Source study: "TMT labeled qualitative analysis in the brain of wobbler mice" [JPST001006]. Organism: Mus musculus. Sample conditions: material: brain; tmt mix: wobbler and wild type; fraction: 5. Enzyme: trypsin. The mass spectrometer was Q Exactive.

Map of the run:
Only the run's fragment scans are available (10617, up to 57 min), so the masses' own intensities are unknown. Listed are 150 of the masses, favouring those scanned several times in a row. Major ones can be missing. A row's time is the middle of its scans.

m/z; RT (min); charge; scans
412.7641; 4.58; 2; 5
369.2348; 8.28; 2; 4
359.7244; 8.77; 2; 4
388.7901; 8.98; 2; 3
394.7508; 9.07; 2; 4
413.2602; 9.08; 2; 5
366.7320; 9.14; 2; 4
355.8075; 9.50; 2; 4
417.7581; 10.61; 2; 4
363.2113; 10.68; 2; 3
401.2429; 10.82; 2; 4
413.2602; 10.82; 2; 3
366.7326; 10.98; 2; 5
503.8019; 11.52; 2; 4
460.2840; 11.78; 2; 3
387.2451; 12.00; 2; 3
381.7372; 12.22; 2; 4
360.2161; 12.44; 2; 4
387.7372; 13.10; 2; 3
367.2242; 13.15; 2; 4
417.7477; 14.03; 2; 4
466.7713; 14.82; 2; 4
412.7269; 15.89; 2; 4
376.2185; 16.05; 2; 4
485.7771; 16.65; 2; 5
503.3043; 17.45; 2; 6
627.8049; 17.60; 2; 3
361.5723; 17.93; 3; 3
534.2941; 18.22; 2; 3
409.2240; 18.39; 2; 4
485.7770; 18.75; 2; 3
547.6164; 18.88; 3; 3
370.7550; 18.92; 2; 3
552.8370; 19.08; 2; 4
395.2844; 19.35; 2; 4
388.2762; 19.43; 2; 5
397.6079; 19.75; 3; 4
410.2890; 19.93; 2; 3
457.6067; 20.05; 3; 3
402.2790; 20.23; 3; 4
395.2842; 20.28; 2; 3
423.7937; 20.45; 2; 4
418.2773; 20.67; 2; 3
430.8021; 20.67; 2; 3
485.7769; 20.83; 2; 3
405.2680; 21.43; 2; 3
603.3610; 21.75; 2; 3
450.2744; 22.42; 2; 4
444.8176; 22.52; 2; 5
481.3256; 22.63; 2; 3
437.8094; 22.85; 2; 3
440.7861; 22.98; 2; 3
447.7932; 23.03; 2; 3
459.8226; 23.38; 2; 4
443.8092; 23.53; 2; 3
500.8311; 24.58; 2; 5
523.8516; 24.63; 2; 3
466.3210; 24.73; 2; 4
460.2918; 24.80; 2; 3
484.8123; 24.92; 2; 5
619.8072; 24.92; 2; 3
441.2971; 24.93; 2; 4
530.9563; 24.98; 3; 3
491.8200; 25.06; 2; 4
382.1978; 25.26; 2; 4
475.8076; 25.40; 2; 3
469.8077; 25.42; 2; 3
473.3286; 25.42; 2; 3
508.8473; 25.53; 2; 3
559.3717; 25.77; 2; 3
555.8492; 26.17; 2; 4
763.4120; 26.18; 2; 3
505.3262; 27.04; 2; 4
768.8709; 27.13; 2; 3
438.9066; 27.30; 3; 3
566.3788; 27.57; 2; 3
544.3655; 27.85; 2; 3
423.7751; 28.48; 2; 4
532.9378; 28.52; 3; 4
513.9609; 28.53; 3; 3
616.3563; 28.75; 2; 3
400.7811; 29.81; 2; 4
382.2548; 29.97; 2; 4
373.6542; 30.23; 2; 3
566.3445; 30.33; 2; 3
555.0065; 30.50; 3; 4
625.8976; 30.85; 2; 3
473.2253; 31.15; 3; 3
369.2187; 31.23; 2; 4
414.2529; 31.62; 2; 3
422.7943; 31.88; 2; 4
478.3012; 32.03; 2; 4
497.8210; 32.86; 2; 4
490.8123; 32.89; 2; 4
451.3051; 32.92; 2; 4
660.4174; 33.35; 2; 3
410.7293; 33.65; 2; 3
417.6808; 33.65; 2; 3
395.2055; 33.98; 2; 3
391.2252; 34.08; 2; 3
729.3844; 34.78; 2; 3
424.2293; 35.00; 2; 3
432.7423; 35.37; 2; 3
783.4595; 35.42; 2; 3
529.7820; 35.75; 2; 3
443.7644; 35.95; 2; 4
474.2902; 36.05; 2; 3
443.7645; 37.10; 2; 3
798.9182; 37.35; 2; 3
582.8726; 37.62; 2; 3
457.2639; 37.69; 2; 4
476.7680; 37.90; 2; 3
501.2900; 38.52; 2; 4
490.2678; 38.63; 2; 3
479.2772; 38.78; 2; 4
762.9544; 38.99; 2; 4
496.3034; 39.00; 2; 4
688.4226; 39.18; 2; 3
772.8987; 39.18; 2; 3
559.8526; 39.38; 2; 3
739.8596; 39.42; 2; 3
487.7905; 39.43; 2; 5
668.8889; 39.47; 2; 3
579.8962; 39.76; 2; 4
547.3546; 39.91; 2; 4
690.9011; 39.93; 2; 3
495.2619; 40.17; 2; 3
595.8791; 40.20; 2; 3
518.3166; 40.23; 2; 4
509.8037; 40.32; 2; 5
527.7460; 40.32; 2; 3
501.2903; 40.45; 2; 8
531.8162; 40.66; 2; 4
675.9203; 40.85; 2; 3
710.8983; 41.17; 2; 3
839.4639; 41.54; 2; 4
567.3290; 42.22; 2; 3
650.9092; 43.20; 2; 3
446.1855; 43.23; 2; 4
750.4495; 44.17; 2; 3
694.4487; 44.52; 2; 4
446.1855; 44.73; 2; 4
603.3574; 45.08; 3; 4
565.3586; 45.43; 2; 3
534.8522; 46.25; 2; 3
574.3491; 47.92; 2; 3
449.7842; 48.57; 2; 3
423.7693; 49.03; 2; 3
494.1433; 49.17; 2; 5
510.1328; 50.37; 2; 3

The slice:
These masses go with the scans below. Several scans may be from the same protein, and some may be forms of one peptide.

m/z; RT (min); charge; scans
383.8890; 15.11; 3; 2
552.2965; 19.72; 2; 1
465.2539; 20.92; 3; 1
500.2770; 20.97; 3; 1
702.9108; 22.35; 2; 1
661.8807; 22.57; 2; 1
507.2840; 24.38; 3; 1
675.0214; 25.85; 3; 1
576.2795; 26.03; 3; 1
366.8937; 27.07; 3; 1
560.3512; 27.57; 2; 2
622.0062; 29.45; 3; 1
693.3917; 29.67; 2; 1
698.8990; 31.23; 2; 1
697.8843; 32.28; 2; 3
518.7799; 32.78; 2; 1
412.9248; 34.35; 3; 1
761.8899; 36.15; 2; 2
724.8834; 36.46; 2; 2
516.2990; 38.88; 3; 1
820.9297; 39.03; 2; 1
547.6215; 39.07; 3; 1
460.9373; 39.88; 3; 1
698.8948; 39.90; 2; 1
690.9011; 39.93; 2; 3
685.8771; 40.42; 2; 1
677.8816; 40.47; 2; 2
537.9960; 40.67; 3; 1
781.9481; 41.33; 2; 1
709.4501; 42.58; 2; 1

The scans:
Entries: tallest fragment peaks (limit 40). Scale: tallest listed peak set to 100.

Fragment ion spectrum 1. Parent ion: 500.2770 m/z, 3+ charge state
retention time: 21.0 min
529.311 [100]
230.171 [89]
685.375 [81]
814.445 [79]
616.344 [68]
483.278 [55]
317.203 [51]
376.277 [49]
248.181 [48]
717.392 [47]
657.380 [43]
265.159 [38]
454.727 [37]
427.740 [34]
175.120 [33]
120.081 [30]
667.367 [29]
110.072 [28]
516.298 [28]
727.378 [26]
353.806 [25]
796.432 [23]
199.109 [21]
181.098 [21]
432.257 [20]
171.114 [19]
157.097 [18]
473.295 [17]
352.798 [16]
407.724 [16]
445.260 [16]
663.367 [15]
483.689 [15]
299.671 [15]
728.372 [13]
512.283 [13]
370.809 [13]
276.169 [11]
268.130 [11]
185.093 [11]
Best match: [TMT6plex]-SPSPSPTSPGSLR
Reliability: high, 90%
Protein: Serine/threonine-protein kinase DCLK1 (Dclk1, Q9JLM8)
Interpreted peaks:
157.10 → int(PS-28)
171.11 → int(PT-28)
175.12 → y1
181.10 → int(PT-18)
185.09 → int(PS)
199.11 → int(PT)
230.17 → intact tag
265.16 → y5^2+
299.67 → y6-18^2+
317.20 → b1
407.72 → y8^2+
432.26 → y4
473.30 → a3
483.28 → b3-18
512.28 → y5-17
529.31 → y5
616.34 → y6
657.38 → a5
667.37 → b5-18
685.38 → b5
717.39 → y7
796.43 → y8-18
814.45 → y8

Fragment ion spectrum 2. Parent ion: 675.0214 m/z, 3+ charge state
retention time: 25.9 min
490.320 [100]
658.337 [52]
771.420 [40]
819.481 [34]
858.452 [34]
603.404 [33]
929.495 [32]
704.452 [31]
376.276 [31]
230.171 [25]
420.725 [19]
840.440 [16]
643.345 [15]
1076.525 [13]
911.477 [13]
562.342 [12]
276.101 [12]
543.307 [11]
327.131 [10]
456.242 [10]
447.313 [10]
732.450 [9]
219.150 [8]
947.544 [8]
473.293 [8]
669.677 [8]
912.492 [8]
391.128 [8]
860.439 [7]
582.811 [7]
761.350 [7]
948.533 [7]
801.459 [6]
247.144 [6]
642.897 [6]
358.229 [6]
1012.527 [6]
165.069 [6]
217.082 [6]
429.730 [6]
Best match: [TMT6plex]-QNADISAM[Oxidation]QDTINK[TMT6plex]
Reliability: very high, 99%
Protein: Neurofilament light polypeptide (Nefl, P08551)
Interpreted peaks:
217.08 → int(DT)
230.17 → intact tag
276.10 → int(M[Oxidation]Q)
358.23 → b1
376.28 → y1
391.13 → int(M[Oxidation]QD)
473.29 → y2-17
490.32 → y2
543.31 → b3
603.40 → y3
658.34 → b4
704.45 → y4
771.42 → b5
819.48 → y5
840.44 → b6-18
858.45 → b6
911.48 → b7-18
929.50 → b7
947.54 → y6
1012.53 → b8-64
1076.53 → b8

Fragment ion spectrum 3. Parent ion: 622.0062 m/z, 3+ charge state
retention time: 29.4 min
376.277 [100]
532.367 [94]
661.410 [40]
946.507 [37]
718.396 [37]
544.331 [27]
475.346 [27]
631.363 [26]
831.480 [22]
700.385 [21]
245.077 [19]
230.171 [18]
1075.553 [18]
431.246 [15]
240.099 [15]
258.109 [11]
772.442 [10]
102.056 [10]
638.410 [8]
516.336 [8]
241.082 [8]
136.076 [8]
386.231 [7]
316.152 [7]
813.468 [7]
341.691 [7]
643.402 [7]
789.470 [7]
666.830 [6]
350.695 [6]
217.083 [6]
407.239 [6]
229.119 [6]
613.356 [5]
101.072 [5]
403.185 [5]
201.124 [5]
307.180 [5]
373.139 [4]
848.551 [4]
Best match: [TMT6plex]-SNISSLDEQEGVK[TMT6plex]
Reliability: very high, 99%
Protein: Gamma-glutamylcyclotransferase (Ggct, Q9D7X8)
Interpreted peaks:
101.07 → immonium Q
102.06 → immonium E
201.12 → int(IS)
217.08 → int(DE-28)
229.12 → int(LD)
230.17 → intact tag
240.10 → int(EQ-18)
245.08 → int(DE)
258.11 → int(EQ)
316.15 → int(SLD)
373.14 → int(DEQ)
376.28 → y1
386.23 → y5-18^2+
403.19 → int(SSLD)
431.25 → b2
475.35 → y2
516.34 → a3
532.37 → y3
544.33 → b3
613.36 → b4-18
631.36 → b4
643.40 → y4-18
661.41 → y4
700.39 → b5-18
718.40 → b5
772.44 → y5-17
789.47 → y5
813.47 → b6-18
831.48 → b6
946.51 → b7
1075.55 → b8

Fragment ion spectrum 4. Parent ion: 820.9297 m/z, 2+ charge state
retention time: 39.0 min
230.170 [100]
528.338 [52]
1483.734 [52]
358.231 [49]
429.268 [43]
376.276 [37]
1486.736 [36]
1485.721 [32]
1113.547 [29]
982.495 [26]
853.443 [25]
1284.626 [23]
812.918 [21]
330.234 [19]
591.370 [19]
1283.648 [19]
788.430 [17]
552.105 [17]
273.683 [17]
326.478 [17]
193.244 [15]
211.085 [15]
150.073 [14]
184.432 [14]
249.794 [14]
Best match: [TMT6plex]-QAVMEMMSQK[TMT6plex]
Reliability: very high, 99%
Protein: Prefoldin subunit 5 (Pfdn5, Q9WU28)
Interpreted peaks:
230.17 → intact tag
330.23 → a1
358.23 → b1
376.28 → y1
429.27 → b2
528.34 → b3
591.37 → y3
788.43 → b5
853.44 → y5
982.50 → y6
1113.55 → y7
1283.65 → y9

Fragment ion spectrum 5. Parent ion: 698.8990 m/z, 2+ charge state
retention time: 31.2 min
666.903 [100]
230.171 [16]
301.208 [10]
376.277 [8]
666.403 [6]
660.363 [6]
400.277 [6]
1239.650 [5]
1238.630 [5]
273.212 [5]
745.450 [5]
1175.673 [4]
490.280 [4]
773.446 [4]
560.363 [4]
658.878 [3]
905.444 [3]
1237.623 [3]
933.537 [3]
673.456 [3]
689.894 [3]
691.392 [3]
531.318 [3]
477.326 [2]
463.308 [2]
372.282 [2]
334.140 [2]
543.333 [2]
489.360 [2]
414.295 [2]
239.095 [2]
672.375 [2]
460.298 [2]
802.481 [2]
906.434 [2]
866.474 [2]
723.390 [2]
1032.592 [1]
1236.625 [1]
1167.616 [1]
Best match: [TMT6plex]-AVMEIM[Oxidation]TK[TMT6plex]
Reliability: very high, 99%
Protein: Endophilin-A1 (Sh3gl2, Q62420)
Interpreted peaks:
230.17 → intact tag
273.21 → a1
301.21 → b1
372.28 → a2
376.28 → y1
400.28 → b2
460.30 → y2-17
477.33 → y2
531.32 → b3
560.36 → y3-64
660.36 → b4
666.90 → parent-64^2+
689.89 → parent-18^2+
745.45 → a5
773.45 → b5
933.54 → y6-64

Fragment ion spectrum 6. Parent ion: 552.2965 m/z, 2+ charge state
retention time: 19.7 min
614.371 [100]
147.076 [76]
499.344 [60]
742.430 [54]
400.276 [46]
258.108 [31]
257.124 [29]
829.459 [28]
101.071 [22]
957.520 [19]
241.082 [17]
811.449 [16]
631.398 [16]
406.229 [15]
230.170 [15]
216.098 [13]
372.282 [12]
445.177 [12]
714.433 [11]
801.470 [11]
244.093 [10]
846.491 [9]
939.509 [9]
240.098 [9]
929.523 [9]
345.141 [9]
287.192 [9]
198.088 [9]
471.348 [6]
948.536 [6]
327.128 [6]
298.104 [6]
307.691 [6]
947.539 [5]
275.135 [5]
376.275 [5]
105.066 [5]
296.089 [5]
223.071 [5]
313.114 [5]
Best match: [TMT6plex]-GIVDQSQQ
Reliability: very high, 99%
Protein: 14-3-3 protein zeta/delta (Ywhaz, P63101)
Interpreted peaks:
101.07 → immonium Q
147.08 → y1
198.09 → int(QS-18)
216.10 → int(QS)
230.17 → intact tag
244.09 → int(DQ)
257.12 → y2-18
258.11 → y2-17
275.14 → y2
287.19 → b1
345.14 → y3-17
372.28 → a2
400.28 → b2
471.35 → a3
499.34 → b3
614.37 → b4
714.43 → a5
742.43 → b5
801.47 → a6
811.45 → b6-18
829.46 → b6
929.52 → a7
939.51 → b7-18
957.52 → b7

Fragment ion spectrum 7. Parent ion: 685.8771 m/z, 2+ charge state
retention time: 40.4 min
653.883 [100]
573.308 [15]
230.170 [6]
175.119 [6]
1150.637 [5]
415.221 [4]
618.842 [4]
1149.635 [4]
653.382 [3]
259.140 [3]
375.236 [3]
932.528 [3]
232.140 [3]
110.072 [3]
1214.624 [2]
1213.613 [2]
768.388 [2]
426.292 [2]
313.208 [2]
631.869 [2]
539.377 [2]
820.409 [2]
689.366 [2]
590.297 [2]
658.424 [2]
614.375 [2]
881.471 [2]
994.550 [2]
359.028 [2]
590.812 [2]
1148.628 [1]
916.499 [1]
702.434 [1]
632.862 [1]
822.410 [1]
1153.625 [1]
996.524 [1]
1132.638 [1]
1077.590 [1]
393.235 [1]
Best match: [TMT6plex]-M[Oxidation]LLYTEVTR
Reliability: high, 90%
Protein: Rab GDP dissociation inhibitor alpha (Gdi1, P50396)
Interpreted peaks:
175.12 → y1
230.17 → intact tag
259.14 → y2-17
375.24 → y3
426.29 → b2-64
539.38 → b3-64
653.88 → parent-64^2+
702.43 → b4-64
768.39 → y6
881.47 → y7
932.53 → b6-64
994.55 → y8
996.52 → b6
1077.59 → b7-18
1132.64 → b8-64

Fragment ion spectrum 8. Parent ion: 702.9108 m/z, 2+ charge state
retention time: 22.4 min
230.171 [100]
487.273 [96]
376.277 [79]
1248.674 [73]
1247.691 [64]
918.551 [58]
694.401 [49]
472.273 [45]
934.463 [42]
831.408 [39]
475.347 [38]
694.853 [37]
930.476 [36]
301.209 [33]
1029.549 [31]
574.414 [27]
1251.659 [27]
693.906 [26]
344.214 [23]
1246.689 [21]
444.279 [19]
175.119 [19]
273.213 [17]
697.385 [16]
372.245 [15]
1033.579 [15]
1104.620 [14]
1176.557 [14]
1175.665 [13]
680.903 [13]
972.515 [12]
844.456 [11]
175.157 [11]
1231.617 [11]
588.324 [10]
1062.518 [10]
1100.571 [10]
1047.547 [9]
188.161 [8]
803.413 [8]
Best match: [TMT6plex]-AADTNEVVK[TMT6plex]
Reliability: very high, 99%
Protein: Inositol polyphosphate-5-phosphatase A (Inpp5a, Q7TNC9)
Interpreted peaks:
230.17 → intact tag
273.21 → a1
301.21 → b1
372.25 → b2
376.28 → y1
475.35 → y2
487.27 → b3
574.41 → y3
588.32 → b4
693.91 → parent-18^2+
694.40 → parent-17^2+
803.41 → a6
831.41 → b6
918.55 → y6
930.48 → b7
1029.55 → b8
1033.58 → y7
1104.62 → y8
Likely interfering peptide: [TMT6plex]-NQPQFQQMR, 2+, precursor 703.36. Ions: y1 175.12, b2 472.27, b4 697.39, b5 844.46, y7 934.46, b6 972.52, y8 1062.52, b7 1100.57, b8 1231.62

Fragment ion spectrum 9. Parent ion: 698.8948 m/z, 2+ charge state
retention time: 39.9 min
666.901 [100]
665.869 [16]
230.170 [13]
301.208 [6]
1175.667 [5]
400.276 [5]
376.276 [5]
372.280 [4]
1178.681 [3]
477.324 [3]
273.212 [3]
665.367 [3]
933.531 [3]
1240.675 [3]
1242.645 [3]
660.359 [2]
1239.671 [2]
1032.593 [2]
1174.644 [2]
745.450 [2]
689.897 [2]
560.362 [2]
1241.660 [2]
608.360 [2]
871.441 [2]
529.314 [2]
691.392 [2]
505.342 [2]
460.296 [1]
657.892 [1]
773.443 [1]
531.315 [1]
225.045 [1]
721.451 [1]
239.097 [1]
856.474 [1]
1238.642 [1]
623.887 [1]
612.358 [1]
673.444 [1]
The same precursor as scan 5, but 9 min later. Shared peaks include scan 5's b1, b2, b3, b4, b5, y1 and y2.
Best match: [TMT6plex]-AVMEIM[Oxidation]TK[TMT6plex]
Reliability: very high, 98%
Protein: Endophilin-A1 (Sh3gl2, Q62420)
Interpreted peaks:
230.17 → intact tag
273.21 → a1
301.21 → b1
372.28 → a2
376.28 → y1
400.28 → b2
460.30 → y2-17
477.32 → y2
531.32 → b3
560.36 → y3-64
660.36 → b4
666.90 → parent-64^2+
673.44 → y4-64
689.90 → parent-18^2+
745.45 → a5
773.44 → b5
933.53 → y6-64
1032.59 → y7-64

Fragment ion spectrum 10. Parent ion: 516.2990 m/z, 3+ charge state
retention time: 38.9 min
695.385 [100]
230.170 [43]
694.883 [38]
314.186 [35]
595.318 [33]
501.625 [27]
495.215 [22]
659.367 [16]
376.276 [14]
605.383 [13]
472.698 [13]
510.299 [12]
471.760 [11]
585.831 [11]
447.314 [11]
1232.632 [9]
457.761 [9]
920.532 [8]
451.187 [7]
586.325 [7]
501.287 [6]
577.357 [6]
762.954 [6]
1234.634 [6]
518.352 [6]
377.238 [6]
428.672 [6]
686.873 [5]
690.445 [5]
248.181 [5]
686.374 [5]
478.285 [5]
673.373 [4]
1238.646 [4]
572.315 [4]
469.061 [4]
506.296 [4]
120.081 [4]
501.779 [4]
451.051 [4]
Best match: [TMT6plex]-FTVLTESAAK[TMT6plex], carrying a sodium ion in place of a proton (+21.982 Da) at an undetermined site
Reliability: high, 90%
Protein: Neurofilament light polypeptide (Nefl, P08551)
Interpreted peaks:
120.08 → immonium F
230.17 → intact tag
376.28 → y1
377.24 → b1
447.31 → y2
478.29 → b2
510.30 → parent-18^3+
518.35 → y3
577.36 → b3
585.83 → y9^2+
605.38 → y4
690.45 → b4

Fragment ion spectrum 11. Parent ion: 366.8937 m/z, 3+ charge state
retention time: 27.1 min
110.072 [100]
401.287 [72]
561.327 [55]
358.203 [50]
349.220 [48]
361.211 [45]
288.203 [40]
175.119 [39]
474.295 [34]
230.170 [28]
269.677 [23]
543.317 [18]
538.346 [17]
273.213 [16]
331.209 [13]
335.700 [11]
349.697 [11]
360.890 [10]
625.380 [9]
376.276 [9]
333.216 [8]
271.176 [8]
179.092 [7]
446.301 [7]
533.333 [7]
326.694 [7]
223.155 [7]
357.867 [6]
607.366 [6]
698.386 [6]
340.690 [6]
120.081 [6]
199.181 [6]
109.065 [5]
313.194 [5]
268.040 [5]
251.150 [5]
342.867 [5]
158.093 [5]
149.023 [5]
Best match: [TMT6plex]-MISHIIR
Reliability: very high, 99%
Protein: Ras-specific guanine nucleotide-releasing factor 1 (Rasgrf1, P27671) (or a close relative)
Interpreted peaks:
110.07 → immonium H
158.09 → y1-17
175.12 → y1
223.16 → int(HI-28)
230.17 → intact tag
251.15 → int(HI)
269.68 → y4^2+
271.18 → y2-17
288.20 → y2
313.19 → y5^2+
333.22 → a1
340.69 → b4-18^2+
349.70 → b4^2+
360.89 → parent-18^3+
361.21 → b1
401.29 → y3
446.30 → a2
474.30 → b2
533.33 → a3
538.35 → y4
543.32 → b3-18
561.33 → b3
607.37 → y5-18
625.38 → y5
698.39 → b4

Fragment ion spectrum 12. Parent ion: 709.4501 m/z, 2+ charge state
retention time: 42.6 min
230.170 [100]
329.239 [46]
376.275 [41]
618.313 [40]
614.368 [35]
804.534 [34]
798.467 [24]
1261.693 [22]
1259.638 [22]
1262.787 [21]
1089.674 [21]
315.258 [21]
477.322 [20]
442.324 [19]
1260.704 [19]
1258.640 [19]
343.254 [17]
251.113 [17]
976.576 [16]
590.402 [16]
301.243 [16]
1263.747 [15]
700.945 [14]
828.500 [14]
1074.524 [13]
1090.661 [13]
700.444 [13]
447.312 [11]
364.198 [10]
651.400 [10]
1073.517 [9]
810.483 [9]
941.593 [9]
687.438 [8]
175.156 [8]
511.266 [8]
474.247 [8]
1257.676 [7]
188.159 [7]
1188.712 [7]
Best match: [TMT6plex]-VLGDTLLTK[TMT6plex]
Reliability: very high, 99%
Protein: 1-phosphatidylinositol 4,5-bisphosphate phosphodiesterase gamma-1 (Plcg1, Q62077)
Interpreted peaks:
230.17 → intact tag
301.24 → a1
329.24 → b1
376.28 → y1
442.32 → b2
477.32 → y2
590.40 → y3
614.37 → b4
700.44 → parent-18^2+
700.95 → parent-17^2+
804.53 → y5
810.48 → b6-18
828.50 → b6
941.59 → b7
976.58 → y7
1089.67 → y8

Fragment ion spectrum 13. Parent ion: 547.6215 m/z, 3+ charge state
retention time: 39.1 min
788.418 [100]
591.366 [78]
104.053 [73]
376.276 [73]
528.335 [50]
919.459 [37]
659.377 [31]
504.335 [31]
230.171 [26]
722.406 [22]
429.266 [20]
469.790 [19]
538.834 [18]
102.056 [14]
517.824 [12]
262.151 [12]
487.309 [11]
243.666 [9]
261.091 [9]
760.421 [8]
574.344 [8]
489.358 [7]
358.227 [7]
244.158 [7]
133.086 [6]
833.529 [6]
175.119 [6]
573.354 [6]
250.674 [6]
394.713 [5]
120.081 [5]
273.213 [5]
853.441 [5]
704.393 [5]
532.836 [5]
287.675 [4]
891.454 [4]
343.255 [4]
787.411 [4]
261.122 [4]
The same neutral mass as scan 4, in a different charge state and at about the same time. The peaks in common include that scan's b1, b2, b3, b5, y1, y3 and y5.
Best match: [TMT6plex]-QAVMEMMSQK[TMT6plex]
Reliability: very high, 99%
Protein: Prefoldin subunit 5 (Pfdn5, Q9WU28)
Interpreted peaks:
102.06 → immonium E
104.05 → immonium M
230.17 → intact tag
244.16 → y2-17^2+
261.09 → int(ME)
287.68 → y3-17^2+
358.23 → b1
376.28 → y1
429.27 → b2
487.31 → y2-17
504.34 → y2
528.34 → b3
573.35 → y3-18
574.34 → y3-17
591.37 → y3
659.38 → b4
704.39 → y4-18
722.41 → y4
760.42 → a5
788.42 → b5
853.44 → y5
919.46 → b6

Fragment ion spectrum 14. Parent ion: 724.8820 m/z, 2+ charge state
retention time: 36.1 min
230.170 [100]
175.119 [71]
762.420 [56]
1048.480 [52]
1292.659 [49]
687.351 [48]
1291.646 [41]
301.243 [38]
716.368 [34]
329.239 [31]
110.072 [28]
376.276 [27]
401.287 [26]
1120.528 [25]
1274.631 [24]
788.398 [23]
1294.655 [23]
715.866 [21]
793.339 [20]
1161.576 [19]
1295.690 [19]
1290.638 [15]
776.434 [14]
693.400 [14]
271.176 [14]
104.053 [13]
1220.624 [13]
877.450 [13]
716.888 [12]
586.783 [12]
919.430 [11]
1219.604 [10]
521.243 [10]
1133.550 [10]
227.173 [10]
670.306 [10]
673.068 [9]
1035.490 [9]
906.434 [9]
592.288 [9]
Best match: [TMT6plex]-VNEDTMELIR
Reliability: very high, 99%
Protein: Long-chain fatty acid transport protein 4 (Slc27a4, Q91VE0)
Interpreted peaks:
104.05 → immonium M
175.12 → y1
227.17 → int(LI)
230.17 → intact tag
271.18 → y2-17
301.24 → a1
329.24 → b1
401.29 → y3
687.35 → b4
716.37 → parent-17^2+
762.42 → y6
788.40 → b5
877.45 → y7
919.43 → b6
1048.48 → b7
1120.53 → y9
1161.58 → b8

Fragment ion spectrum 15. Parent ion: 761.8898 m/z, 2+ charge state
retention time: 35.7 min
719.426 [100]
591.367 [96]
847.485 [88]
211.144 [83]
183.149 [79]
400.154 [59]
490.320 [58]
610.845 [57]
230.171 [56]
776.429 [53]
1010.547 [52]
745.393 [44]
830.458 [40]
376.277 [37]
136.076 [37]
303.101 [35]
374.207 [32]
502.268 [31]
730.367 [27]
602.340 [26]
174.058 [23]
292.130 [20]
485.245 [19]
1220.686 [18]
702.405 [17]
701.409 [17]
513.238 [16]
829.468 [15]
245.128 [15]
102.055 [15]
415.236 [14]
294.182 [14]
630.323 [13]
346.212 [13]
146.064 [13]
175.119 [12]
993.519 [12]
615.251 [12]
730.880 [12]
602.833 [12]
Best match: [Acetyl]-MEPLYQQTNK[TMT6plex]
Reliability: very high, 99%
Protein: Golgi SNAP receptor complex member 2 (Gosr2, O35166)
Interpreted peaks:
102.06 → immonium E
136.08 → immonium Y
146.06 → a1
174.06 → b1
183.15 → int(PL-28)
211.14 → int(PL)
230.17 → intact tag
292.13 → int(YQ)
303.10 → b2
374.21 → int(PLY)
376.28 → y1
400.15 → b3
415.24 → y5-18^2+
485.25 → a4
490.32 → y2
502.27 → int(PLYQ)
513.24 → b4
591.37 → y3
610.85 → y8^2+
630.32 → int(PLYQQ)
701.41 → y4-18
702.41 → y4-17
719.43 → y4
829.47 → y5-18
830.46 → y5-17
847.49 → y5
993.52 → y6-17
1010.55 → y6
1220.69 → y8

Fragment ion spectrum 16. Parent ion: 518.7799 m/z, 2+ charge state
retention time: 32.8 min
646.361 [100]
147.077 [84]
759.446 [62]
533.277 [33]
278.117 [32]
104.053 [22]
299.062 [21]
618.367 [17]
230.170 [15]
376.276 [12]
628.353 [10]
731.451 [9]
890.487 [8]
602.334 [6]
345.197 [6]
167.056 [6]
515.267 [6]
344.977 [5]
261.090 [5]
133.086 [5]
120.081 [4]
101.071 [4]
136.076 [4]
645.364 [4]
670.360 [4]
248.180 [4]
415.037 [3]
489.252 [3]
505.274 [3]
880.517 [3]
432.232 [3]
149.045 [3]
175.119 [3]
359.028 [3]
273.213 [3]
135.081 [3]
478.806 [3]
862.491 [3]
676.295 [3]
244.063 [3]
Best match: [TMT6plex]-DSTLIMQ
Reliability: very high, 99%
Protein: 14-3-3 protein zeta/delta (Ywhaz, P63101) (or a close relative)
Interpreted peaks:
101.07 → immonium Q
104.05 → immonium M
147.08 → y1
230.17 → intact tag
261.09 → y2-17
278.12 → y2
345.20 → b1
432.23 → b2
515.27 → b3-18
533.28 → b3
618.37 → a4
628.35 → b4-18
646.36 → b4
731.45 → a5
759.45 → b5
862.49 → a6
890.49 → b6

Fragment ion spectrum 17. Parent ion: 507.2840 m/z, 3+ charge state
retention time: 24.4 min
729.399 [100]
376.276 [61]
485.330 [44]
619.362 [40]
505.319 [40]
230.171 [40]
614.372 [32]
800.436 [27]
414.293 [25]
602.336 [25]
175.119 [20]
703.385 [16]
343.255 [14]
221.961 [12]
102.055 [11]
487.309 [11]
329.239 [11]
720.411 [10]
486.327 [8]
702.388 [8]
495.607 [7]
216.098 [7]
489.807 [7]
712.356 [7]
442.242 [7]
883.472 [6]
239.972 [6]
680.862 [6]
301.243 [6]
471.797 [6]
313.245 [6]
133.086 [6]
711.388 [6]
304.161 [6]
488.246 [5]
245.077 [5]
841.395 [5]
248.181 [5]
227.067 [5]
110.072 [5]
Best match: [TMT6plex]-LAAEDATNEK[TMT6plex]
Reliability: very high, 99%
Protein: Neurofilament light polypeptide (Nefl, P08551)
Interpreted peaks:
102.06 → immonium E
216.10 → int(TN)
227.07 → int(ED-18)
230.17 → intact tag
245.08 → int(ED)
343.26 → b1
376.28 → y1
414.29 → b2
485.33 → b3
487.31 → y2-18
505.32 → y2
602.34 → y3-17
614.37 → b4
619.36 → y3
703.39 → y4-17
711.39 → b5-18
720.41 → y4
729.40 → b5
800.44 → b6
883.47 → b7-18

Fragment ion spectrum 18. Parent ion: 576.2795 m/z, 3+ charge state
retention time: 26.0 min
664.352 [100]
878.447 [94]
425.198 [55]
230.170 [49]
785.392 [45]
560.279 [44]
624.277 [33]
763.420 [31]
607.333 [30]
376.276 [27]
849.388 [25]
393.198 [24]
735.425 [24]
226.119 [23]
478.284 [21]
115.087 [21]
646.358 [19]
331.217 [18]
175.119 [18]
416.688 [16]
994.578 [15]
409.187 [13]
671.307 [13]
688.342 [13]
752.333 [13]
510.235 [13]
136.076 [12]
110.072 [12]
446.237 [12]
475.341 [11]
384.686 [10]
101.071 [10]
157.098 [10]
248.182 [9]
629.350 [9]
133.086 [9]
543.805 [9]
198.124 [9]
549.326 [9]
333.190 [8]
Best match: [TMT6plex]-TFEGVDPQNTSM[Oxidation]R
Reliability: very high, 99%
Protein: Rab GDP dissociation inhibitor alpha (Gdi1, P50396)
Interpreted peaks:
101.07 → immonium Q
157.10 → int(GV)
175.12 → y1
198.12 → int(PQ-28)
226.12 → int(PQ)
230.17 → intact tag
331.22 → b1
393.20 → y7-64^2+
409.19 → y3
416.69 → y7-17^2+
425.20 → y7^2+
446.24 → y4-64
478.28 → b2
510.24 → y4
560.28 → y5-64
607.33 → b3
624.28 → y5
664.35 → b4
688.34 → y6-64
735.43 → a5
752.33 → y6
763.42 → b5
785.39 → y7-64
849.39 → y7
878.45 → b6

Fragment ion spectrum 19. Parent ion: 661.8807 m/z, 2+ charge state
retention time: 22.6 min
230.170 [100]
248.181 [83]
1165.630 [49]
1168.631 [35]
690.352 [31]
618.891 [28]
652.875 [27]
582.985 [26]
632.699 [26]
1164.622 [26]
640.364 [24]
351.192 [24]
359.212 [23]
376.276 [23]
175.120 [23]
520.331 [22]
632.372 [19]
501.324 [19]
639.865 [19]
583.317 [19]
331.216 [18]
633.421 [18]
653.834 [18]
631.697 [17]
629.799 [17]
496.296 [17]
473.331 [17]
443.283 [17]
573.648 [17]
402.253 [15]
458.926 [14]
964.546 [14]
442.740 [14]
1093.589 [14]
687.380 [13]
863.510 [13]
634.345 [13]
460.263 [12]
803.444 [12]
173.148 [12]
Best match: [TMT6plex]-ETTELGSK[TMT6plex]
Reliability: very high, 98%
Protein: Astrotactin-2 (Astn2, Q80Z10)
Interpreted peaks:
230.17 → intact tag
331.22 → a1
359.21 → b1
376.28 → y1
460.26 → b2
520.33 → y3
633.42 → y4
652.88 → parent-18^2+
690.35 → b4
803.44 → b5
863.51 → y6
964.55 → y7

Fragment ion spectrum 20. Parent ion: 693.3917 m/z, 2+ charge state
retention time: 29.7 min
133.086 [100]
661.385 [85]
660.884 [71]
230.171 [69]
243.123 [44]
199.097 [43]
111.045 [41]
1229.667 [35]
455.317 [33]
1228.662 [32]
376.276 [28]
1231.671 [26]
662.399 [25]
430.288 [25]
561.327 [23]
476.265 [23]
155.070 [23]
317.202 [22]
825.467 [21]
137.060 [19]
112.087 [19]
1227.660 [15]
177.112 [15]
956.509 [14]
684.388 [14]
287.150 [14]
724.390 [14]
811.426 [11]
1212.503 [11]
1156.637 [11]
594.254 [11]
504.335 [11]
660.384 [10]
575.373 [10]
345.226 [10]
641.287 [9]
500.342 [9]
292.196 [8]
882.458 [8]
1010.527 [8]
Best match: [TMT6plex]-SLMYSAQK[TMT6plex]
Reliability: very high, 99%
Protein: 1-phosphatidylinositol 4,5-bisphosphate phosphodiesterase gamma-1 (Plcg1, Q62077)
Interpreted peaks:
230.17 → intact tag
317.20 → b1
376.28 → y1
430.29 → b2
504.34 → y2
561.33 → b3
575.37 → y3
662.40 → y4
684.39 → parent-18^2+
724.39 → b4
811.43 → b5
825.47 → y5
882.46 → b6
956.51 → y6
1010.53 → b7

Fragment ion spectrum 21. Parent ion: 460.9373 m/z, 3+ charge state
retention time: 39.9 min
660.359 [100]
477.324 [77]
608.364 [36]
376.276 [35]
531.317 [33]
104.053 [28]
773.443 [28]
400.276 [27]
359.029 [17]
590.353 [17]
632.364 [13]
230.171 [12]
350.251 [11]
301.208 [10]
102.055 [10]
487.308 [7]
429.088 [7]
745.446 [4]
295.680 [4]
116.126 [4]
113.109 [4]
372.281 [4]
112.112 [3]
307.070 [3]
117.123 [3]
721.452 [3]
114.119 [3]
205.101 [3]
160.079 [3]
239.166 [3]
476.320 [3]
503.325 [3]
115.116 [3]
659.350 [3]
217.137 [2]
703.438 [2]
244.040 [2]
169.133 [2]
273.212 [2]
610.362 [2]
Relative to scan 9, this peptide measures about 15.98 Da lighter. The peaks in common include that scan's b1, b2, b3, b4, b5, y1 and y2.
Best match: [TMT6plex]-AVMEIMTK[TMT6plex]
Reliability: very high, 99%
Protein: Endophilin-A1 (Sh3gl2, Q62420)
Interpreted peaks:
102.06 → immonium E
104.05 → immonium M
230.17 → intact tag
239.17 → y2^2+
273.21 → a1
295.68 → y3-18^2+
301.21 → b1
372.28 → a2
376.28 → y1
400.28 → b2
477.32 → y2
503.33 → a3
531.32 → b3
590.35 → y3-18
608.36 → y3
632.36 → a4
660.36 → b4
703.44 → y4-18
721.45 → y4
745.45 → a5
773.44 → b5

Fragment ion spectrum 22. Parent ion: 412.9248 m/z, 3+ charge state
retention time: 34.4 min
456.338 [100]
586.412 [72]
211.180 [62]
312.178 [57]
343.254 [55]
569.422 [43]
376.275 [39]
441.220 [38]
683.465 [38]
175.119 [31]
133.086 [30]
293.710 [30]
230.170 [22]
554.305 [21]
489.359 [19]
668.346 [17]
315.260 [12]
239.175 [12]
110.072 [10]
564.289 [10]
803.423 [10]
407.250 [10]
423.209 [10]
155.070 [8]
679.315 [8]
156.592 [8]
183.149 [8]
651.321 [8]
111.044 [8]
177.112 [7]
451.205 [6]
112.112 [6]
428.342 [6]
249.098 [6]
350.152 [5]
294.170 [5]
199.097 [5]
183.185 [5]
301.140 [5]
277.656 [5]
Best match: [TMT6plex]-ILLNIEHR
Reliability: very high, 99%
Protein: Serine/threonine-protein kinase mTOR (Mtor, Q9JLN9)
Interpreted peaks:
110.07 → immonium H
156.59 → y2^2+
175.12 → y1
230.17 → intact tag
277.66 → y4^2+
294.17 → y2-18
312.18 → y2
315.26 → a1
343.25 → b1
407.25 → parent-17^3+
423.21 → y3-18
428.34 → a2
441.22 → y3
456.34 → b2
554.31 → y4
569.42 → b3
651.32 → y5-17
668.35 → y5
683.47 → b4

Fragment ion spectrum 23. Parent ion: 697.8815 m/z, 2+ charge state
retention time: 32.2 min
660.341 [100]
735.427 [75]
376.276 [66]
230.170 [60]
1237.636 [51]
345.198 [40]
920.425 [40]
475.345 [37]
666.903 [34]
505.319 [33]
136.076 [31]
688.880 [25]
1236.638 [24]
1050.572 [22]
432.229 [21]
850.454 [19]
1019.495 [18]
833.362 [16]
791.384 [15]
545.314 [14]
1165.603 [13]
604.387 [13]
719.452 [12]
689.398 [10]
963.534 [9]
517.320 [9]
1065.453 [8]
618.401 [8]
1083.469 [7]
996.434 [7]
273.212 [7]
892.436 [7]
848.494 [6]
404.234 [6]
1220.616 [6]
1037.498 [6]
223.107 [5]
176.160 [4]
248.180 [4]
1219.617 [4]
Best match: [TMT6plex]-DSLDMEVK[TMT6plex]
Reliability: very high, 99%
Protein: Endophilin-A1 (Sh3gl2, Q62420)
Interpreted peaks:
230.17 → intact tag
345.20 → b1
376.28 → y1
404.23 → a2
432.23 → b2
475.35 → y2
517.32 → a3
545.31 → b3
604.39 → y3
660.34 → b4
688.88 → parent-18^2+
735.43 → y4
791.38 → b5
850.45 → y5
920.43 → b6
963.53 → y6
1019.50 → b7
1050.57 → y7

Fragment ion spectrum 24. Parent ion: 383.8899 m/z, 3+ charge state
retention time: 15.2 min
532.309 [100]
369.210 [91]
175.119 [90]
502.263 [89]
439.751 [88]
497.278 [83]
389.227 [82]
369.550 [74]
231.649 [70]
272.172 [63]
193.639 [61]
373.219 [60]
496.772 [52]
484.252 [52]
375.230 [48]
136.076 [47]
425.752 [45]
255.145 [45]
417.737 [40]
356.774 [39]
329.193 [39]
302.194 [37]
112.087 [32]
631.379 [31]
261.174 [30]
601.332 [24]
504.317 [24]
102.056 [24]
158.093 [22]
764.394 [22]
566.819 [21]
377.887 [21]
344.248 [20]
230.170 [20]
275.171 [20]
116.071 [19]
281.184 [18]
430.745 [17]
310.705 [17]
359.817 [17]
Best match: [TMT6plex]-RYVETPR
Reliability: very high, 99%
Protein: Neurofilament light polypeptide (Nefl, P08551)
Interpreted peaks:
102.06 → immonium E
112.09 → immonium R-17
136.08 → immonium Y
158.09 → y1-17
175.12 → y1
193.64 → b1^2+
230.17 → intact tag
255.15 → y2-17
272.17 → y2
275.17 → b2^2+
373.22 → y3
377.89 → parent-18^3+
389.23 → b4^2+
430.75 → b5-18^2+
439.75 → b5^2+
484.25 → y4-18
502.26 → y4
532.31 → b2-17
601.33 → y5
631.38 → b3-17
764.39 → y6

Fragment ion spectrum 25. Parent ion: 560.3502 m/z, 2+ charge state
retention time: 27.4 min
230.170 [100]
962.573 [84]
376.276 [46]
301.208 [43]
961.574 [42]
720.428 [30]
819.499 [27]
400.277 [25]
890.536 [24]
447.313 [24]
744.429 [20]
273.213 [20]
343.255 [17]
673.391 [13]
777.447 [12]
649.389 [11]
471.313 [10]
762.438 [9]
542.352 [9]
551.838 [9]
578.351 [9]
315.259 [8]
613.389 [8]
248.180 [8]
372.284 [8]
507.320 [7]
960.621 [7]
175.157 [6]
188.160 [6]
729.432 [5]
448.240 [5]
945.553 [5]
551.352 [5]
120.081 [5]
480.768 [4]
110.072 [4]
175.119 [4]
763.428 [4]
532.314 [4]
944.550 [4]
Best match: [TMT6plex]-AVAAMAK[TMT6plex]
Reliability: very high, 99%
Protein: Heterogeneous nuclear ribonucleoprotein H2 (Hnrnph2, P70333)
Interpreted peaks:
230.17 → intact tag
273.21 → a1
301.21 → b1
372.28 → a2
376.28 → y1
400.28 → b2
447.31 → y2
471.31 → b3
542.35 → b4
551.35 → parent-18^2+
551.84 → parent-17^2+
578.35 → y3
649.39 → y4
673.39 → b5
720.43 → y5
744.43 → b6
819.50 → y6

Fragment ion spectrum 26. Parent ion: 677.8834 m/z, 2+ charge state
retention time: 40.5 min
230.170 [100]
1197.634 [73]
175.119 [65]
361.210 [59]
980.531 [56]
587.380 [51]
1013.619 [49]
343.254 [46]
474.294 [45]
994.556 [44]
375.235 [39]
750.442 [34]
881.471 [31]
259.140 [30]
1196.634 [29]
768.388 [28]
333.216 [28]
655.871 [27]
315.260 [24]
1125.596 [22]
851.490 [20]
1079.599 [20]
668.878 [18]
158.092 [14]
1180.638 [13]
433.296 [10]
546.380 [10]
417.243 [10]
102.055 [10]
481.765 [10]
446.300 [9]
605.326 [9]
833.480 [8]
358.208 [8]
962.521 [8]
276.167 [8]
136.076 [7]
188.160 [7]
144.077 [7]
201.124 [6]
Compared with scan 7, this peptide measures about 15.99 Da lighter. Recurring here: scan 7's y1, y3, y6, y7 and y8. Shifted by that mass: scan 7's b6 to 980.53.
Best match: [TMT6plex]-MLLYTEVTR
Reliability: very high, 99%
Protein: Rab GDP dissociation inhibitor alpha (Gdi1, P50396)
Interpreted peaks:
102.06 → immonium E
136.08 → immonium Y
158.09 → y1-17
175.12 → y1
201.12 → int(VT)
230.17 → intact tag
259.14 → y2-17
276.17 → y2
333.22 → a1
358.21 → y3-17
361.21 → b1
375.24 → y3
446.30 → a2
474.29 → b2
587.38 → b3
605.33 → y5
668.88 → parent-18^2+
750.44 → b4
768.39 → y6
833.48 → b5-18
851.49 → b5
881.47 → y7
962.52 → b6-18
980.53 → b6
994.56 → y8
1079.60 → b7
1180.64 → b8

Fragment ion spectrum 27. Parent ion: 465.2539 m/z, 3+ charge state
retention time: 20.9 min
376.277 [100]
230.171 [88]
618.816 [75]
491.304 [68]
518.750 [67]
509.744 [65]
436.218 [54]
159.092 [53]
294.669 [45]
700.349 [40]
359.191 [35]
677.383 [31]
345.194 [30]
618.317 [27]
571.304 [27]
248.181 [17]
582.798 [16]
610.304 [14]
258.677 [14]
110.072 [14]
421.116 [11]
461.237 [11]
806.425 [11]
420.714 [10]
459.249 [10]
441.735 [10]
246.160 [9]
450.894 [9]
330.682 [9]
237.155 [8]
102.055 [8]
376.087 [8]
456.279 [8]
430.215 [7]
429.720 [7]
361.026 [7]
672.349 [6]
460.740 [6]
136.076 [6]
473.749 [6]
Best match: [TMT6plex]-SRDEWDK[TMT6plex]
Reliability: very high, 99%
Protein: AMP deaminase 2 (Ampd2, Q9DBT5)
Interpreted peaks:
102.06 → immonium E
159.09 → immonium W
230.17 → intact tag
237.16 → b2^2+
294.67 → b3^2+
330.68 → y3-17^2+
359.19 → b4^2+
376.28 → y1
456.28 → b2-17
459.25 → parent-18^3+
491.30 → y2
509.74 → b6^2+
571.30 → b3-17
677.38 → y3
700.35 → b4-17
806.43 → y4

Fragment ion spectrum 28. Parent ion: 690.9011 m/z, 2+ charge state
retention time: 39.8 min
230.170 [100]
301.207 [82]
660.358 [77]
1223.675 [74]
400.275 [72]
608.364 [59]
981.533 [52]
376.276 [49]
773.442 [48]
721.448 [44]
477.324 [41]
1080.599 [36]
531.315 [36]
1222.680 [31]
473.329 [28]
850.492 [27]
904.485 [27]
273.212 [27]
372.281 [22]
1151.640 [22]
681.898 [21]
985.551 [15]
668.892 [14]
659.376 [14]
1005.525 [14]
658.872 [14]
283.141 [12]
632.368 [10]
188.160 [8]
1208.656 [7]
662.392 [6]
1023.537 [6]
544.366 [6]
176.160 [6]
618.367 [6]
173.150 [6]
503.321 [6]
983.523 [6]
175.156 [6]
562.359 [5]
The same neutral mass as scan 21, at another charge and at about the same time. The peaks in common include that scan's b2, b3, b4, b5, y1, y2, y3 and y4.
Best match: [TMT6plex]-AVMEIMTK[TMT6plex]
Reliability: very high, 99%
Protein: Endophilin-A1 (Sh3gl2, Q62420)
Interpreted peaks:
230.17 → intact tag
273.21 → a1
301.21 → b1
372.28 → a2
376.28 → y1
400.28 → b2
477.32 → y2
503.32 → a3
531.32 → b3
608.36 → y3
632.37 → a4
660.36 → b4
681.90 → parent-18^2+
721.45 → y4
773.44 → b5
850.49 → y5
904.49 → b6
981.53 → y6
1005.53 → b7
1080.60 → y7

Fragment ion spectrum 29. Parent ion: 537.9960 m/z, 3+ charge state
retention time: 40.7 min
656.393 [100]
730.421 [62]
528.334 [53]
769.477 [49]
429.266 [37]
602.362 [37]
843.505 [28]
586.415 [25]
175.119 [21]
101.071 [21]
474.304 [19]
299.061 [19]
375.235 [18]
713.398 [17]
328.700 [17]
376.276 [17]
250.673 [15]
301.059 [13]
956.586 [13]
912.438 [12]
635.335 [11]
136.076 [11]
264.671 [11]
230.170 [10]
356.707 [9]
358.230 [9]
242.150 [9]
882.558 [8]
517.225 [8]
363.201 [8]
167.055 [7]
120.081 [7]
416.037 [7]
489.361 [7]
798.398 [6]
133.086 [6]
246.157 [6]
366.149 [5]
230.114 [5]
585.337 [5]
Best match: [TMT6plex]-QAVQILQQVTVR
Reliability: very high, 99%
Protein: Endophilin-A1 (Sh3gl2, Q62420)
Interpreted peaks:
101.07 → immonium Q
175.12 → y1
230.17 → intact tag
242.15 → int(QI)
356.71 → y6-18^2+
358.23 → b1
375.24 → y3
429.27 → b2
474.30 → y4
528.33 → b3
585.34 → y5-17
602.36 → y5
656.39 → b4
713.40 → y6-17
730.42 → y6
769.48 → b5
843.51 → y7
882.56 → b6
956.59 → y8

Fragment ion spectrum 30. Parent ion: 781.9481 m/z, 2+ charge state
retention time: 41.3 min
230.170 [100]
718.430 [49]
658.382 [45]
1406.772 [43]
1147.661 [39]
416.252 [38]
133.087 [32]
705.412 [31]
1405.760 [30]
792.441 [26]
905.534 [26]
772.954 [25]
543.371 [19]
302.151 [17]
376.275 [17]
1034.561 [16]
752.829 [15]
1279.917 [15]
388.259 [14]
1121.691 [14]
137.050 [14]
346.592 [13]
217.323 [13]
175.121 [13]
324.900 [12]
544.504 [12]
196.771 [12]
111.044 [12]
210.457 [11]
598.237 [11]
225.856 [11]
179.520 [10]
Best match: [TMT6plex]-WLELSGANSK[TMT6plex]
Reliability: very high, 99%
Protein: Plexin-A4 (Plxna4, Q80UG2)
Interpreted peaks:
230.17 → intact tag
376.28 → y1
388.26 → a1
416.25 → b1
658.38 → b3
705.41 → y5
772.95 → parent-18^2+
792.44 → y6
905.53 → y7
1034.56 → y8
1147.66 → y9

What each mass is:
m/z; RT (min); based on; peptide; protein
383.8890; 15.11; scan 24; [TMT6plex]-RYVETPR; Nefl
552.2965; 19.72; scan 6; [TMT6plex]-GIVDQSQQ; Ywhaz
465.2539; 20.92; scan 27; [TMT6plex]-SRDEWDK[TMT6plex]; Ampd2
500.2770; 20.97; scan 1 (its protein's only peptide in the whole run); [TMT6plex]-SPSPSPTSPGSLR; Dclk1 (rests on one peptide)
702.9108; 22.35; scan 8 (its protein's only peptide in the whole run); [TMT6plex]-AADTNEVVK[TMT6plex]; Inpp5a (rests on one peptide)
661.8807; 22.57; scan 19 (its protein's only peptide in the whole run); [TMT6plex]-ETTELGSK[TMT6plex]; Astn2 (rests on one peptide)
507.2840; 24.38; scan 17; [TMT6plex]-LAAEDATNEK[TMT6plex]; Nefl
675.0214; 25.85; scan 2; [TMT6plex]-QNADISAM[Oxidation]QDTINK[TMT6plex]; Nefl
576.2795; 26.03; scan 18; [TMT6plex]-TFEGVDPQNTSM[Oxidation]R; Gdi1
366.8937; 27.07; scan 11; [TMT6plex]-MISHIIR; Rasgrf1 (or a close relative)
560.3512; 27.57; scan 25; [TMT6plex]-AVAAMAK[TMT6plex]; Hnrnph2
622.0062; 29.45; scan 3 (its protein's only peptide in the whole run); [TMT6plex]-SNISSLDEQEGVK[TMT6plex]; Ggct (rests on one peptide)
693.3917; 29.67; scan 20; [TMT6plex]-SLMYSAQK[TMT6plex]; Plcg1
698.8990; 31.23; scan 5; [TMT6plex]-AVMEIM[Oxidation]TK[TMT6plex]; Sh3gl2
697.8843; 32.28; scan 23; [TMT6plex]-DSLDMEVK[TMT6plex]; Sh3gl2
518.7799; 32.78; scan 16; [TMT6plex]-DSTLIMQ; Ywhaz (or a close relative)
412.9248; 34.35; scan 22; [TMT6plex]-ILLNIEHR; Mtor
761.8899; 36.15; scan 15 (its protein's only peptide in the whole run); [Acetyl]-MEPLYQQTNK[TMT6plex]; Gosr2 (rests on one peptide)
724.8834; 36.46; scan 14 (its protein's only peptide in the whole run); [TMT6plex]-VNEDTMELIR; Slc27a4 (rests on one peptide)
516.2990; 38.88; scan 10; [TMT6plex]-FTVLTESAAK[TMT6plex] with a sodium ion in place of a proton (+21.982 Da) (unlocalised); Nefl
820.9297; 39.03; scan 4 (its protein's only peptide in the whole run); [TMT6plex]-QAVMEMMSQK[TMT6plex]; Pfdn5 (rests on one peptide)
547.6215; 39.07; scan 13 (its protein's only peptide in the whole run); [TMT6plex]-QAVMEMMSQK[TMT6plex]; Pfdn5 (rests on one peptide)
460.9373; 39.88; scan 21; [TMT6plex]-AVMEIMTK[TMT6plex]; Sh3gl2
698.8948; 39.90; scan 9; [TMT6plex]-AVMEIM[Oxidation]TK[TMT6plex]; Sh3gl2
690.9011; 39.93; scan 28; [TMT6plex]-AVMEIMTK[TMT6plex]; Sh3gl2
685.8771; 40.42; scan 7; [TMT6plex]-M[Oxidation]LLYTEVTR; Gdi1
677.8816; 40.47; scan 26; [TMT6plex]-MLLYTEVTR; Gdi1
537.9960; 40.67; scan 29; [TMT6plex]-QAVQILQQVTVR; Sh3gl2
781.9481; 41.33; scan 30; [TMT6plex]-WLELSGANSK[TMT6plex]; Plxna4
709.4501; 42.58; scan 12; [TMT6plex]-VLGDTLLTK[TMT6plex]; Plcg1

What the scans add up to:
- Scans 2, 10, 17 and 24: 4 peptides of Neurofilament light polypeptide (Nefl, P08551). These scans cover residues 17-23, 148-157, 285-294 and 341-354 of its 543 residues.
- Scans 5, 9, 21, 23, 28 and 29: 3 peptides of Endophilin-A1 (Sh3gl2, Q62420). These scans cover residues 46-53, 129-136 and 228-239 of its 352 residues.
- Scans 6 and 16: 2 peptides of 14-3-3 protein zeta/delta (Ywhaz, P63101). These scans cover residues 140-147 and 213-219 of its 245 residues. 1 of the peptides could also come from a close relative.
- Scans 7, 18 and 26: 2 peptides of Rab GDP dissociation inhibitor alpha (Gdi1, P50396). These scans cover residues 90-98 and 157-169 of its 447 residues.
- Scans 12 and 20: 2 peptides of 1-phosphatidylinositol 4,5-bisphosphate phosphodiesterase gamma-1 (Plcg1, Q62077). These scans cover residues 219-226 and 432-440 of its 1302 residues.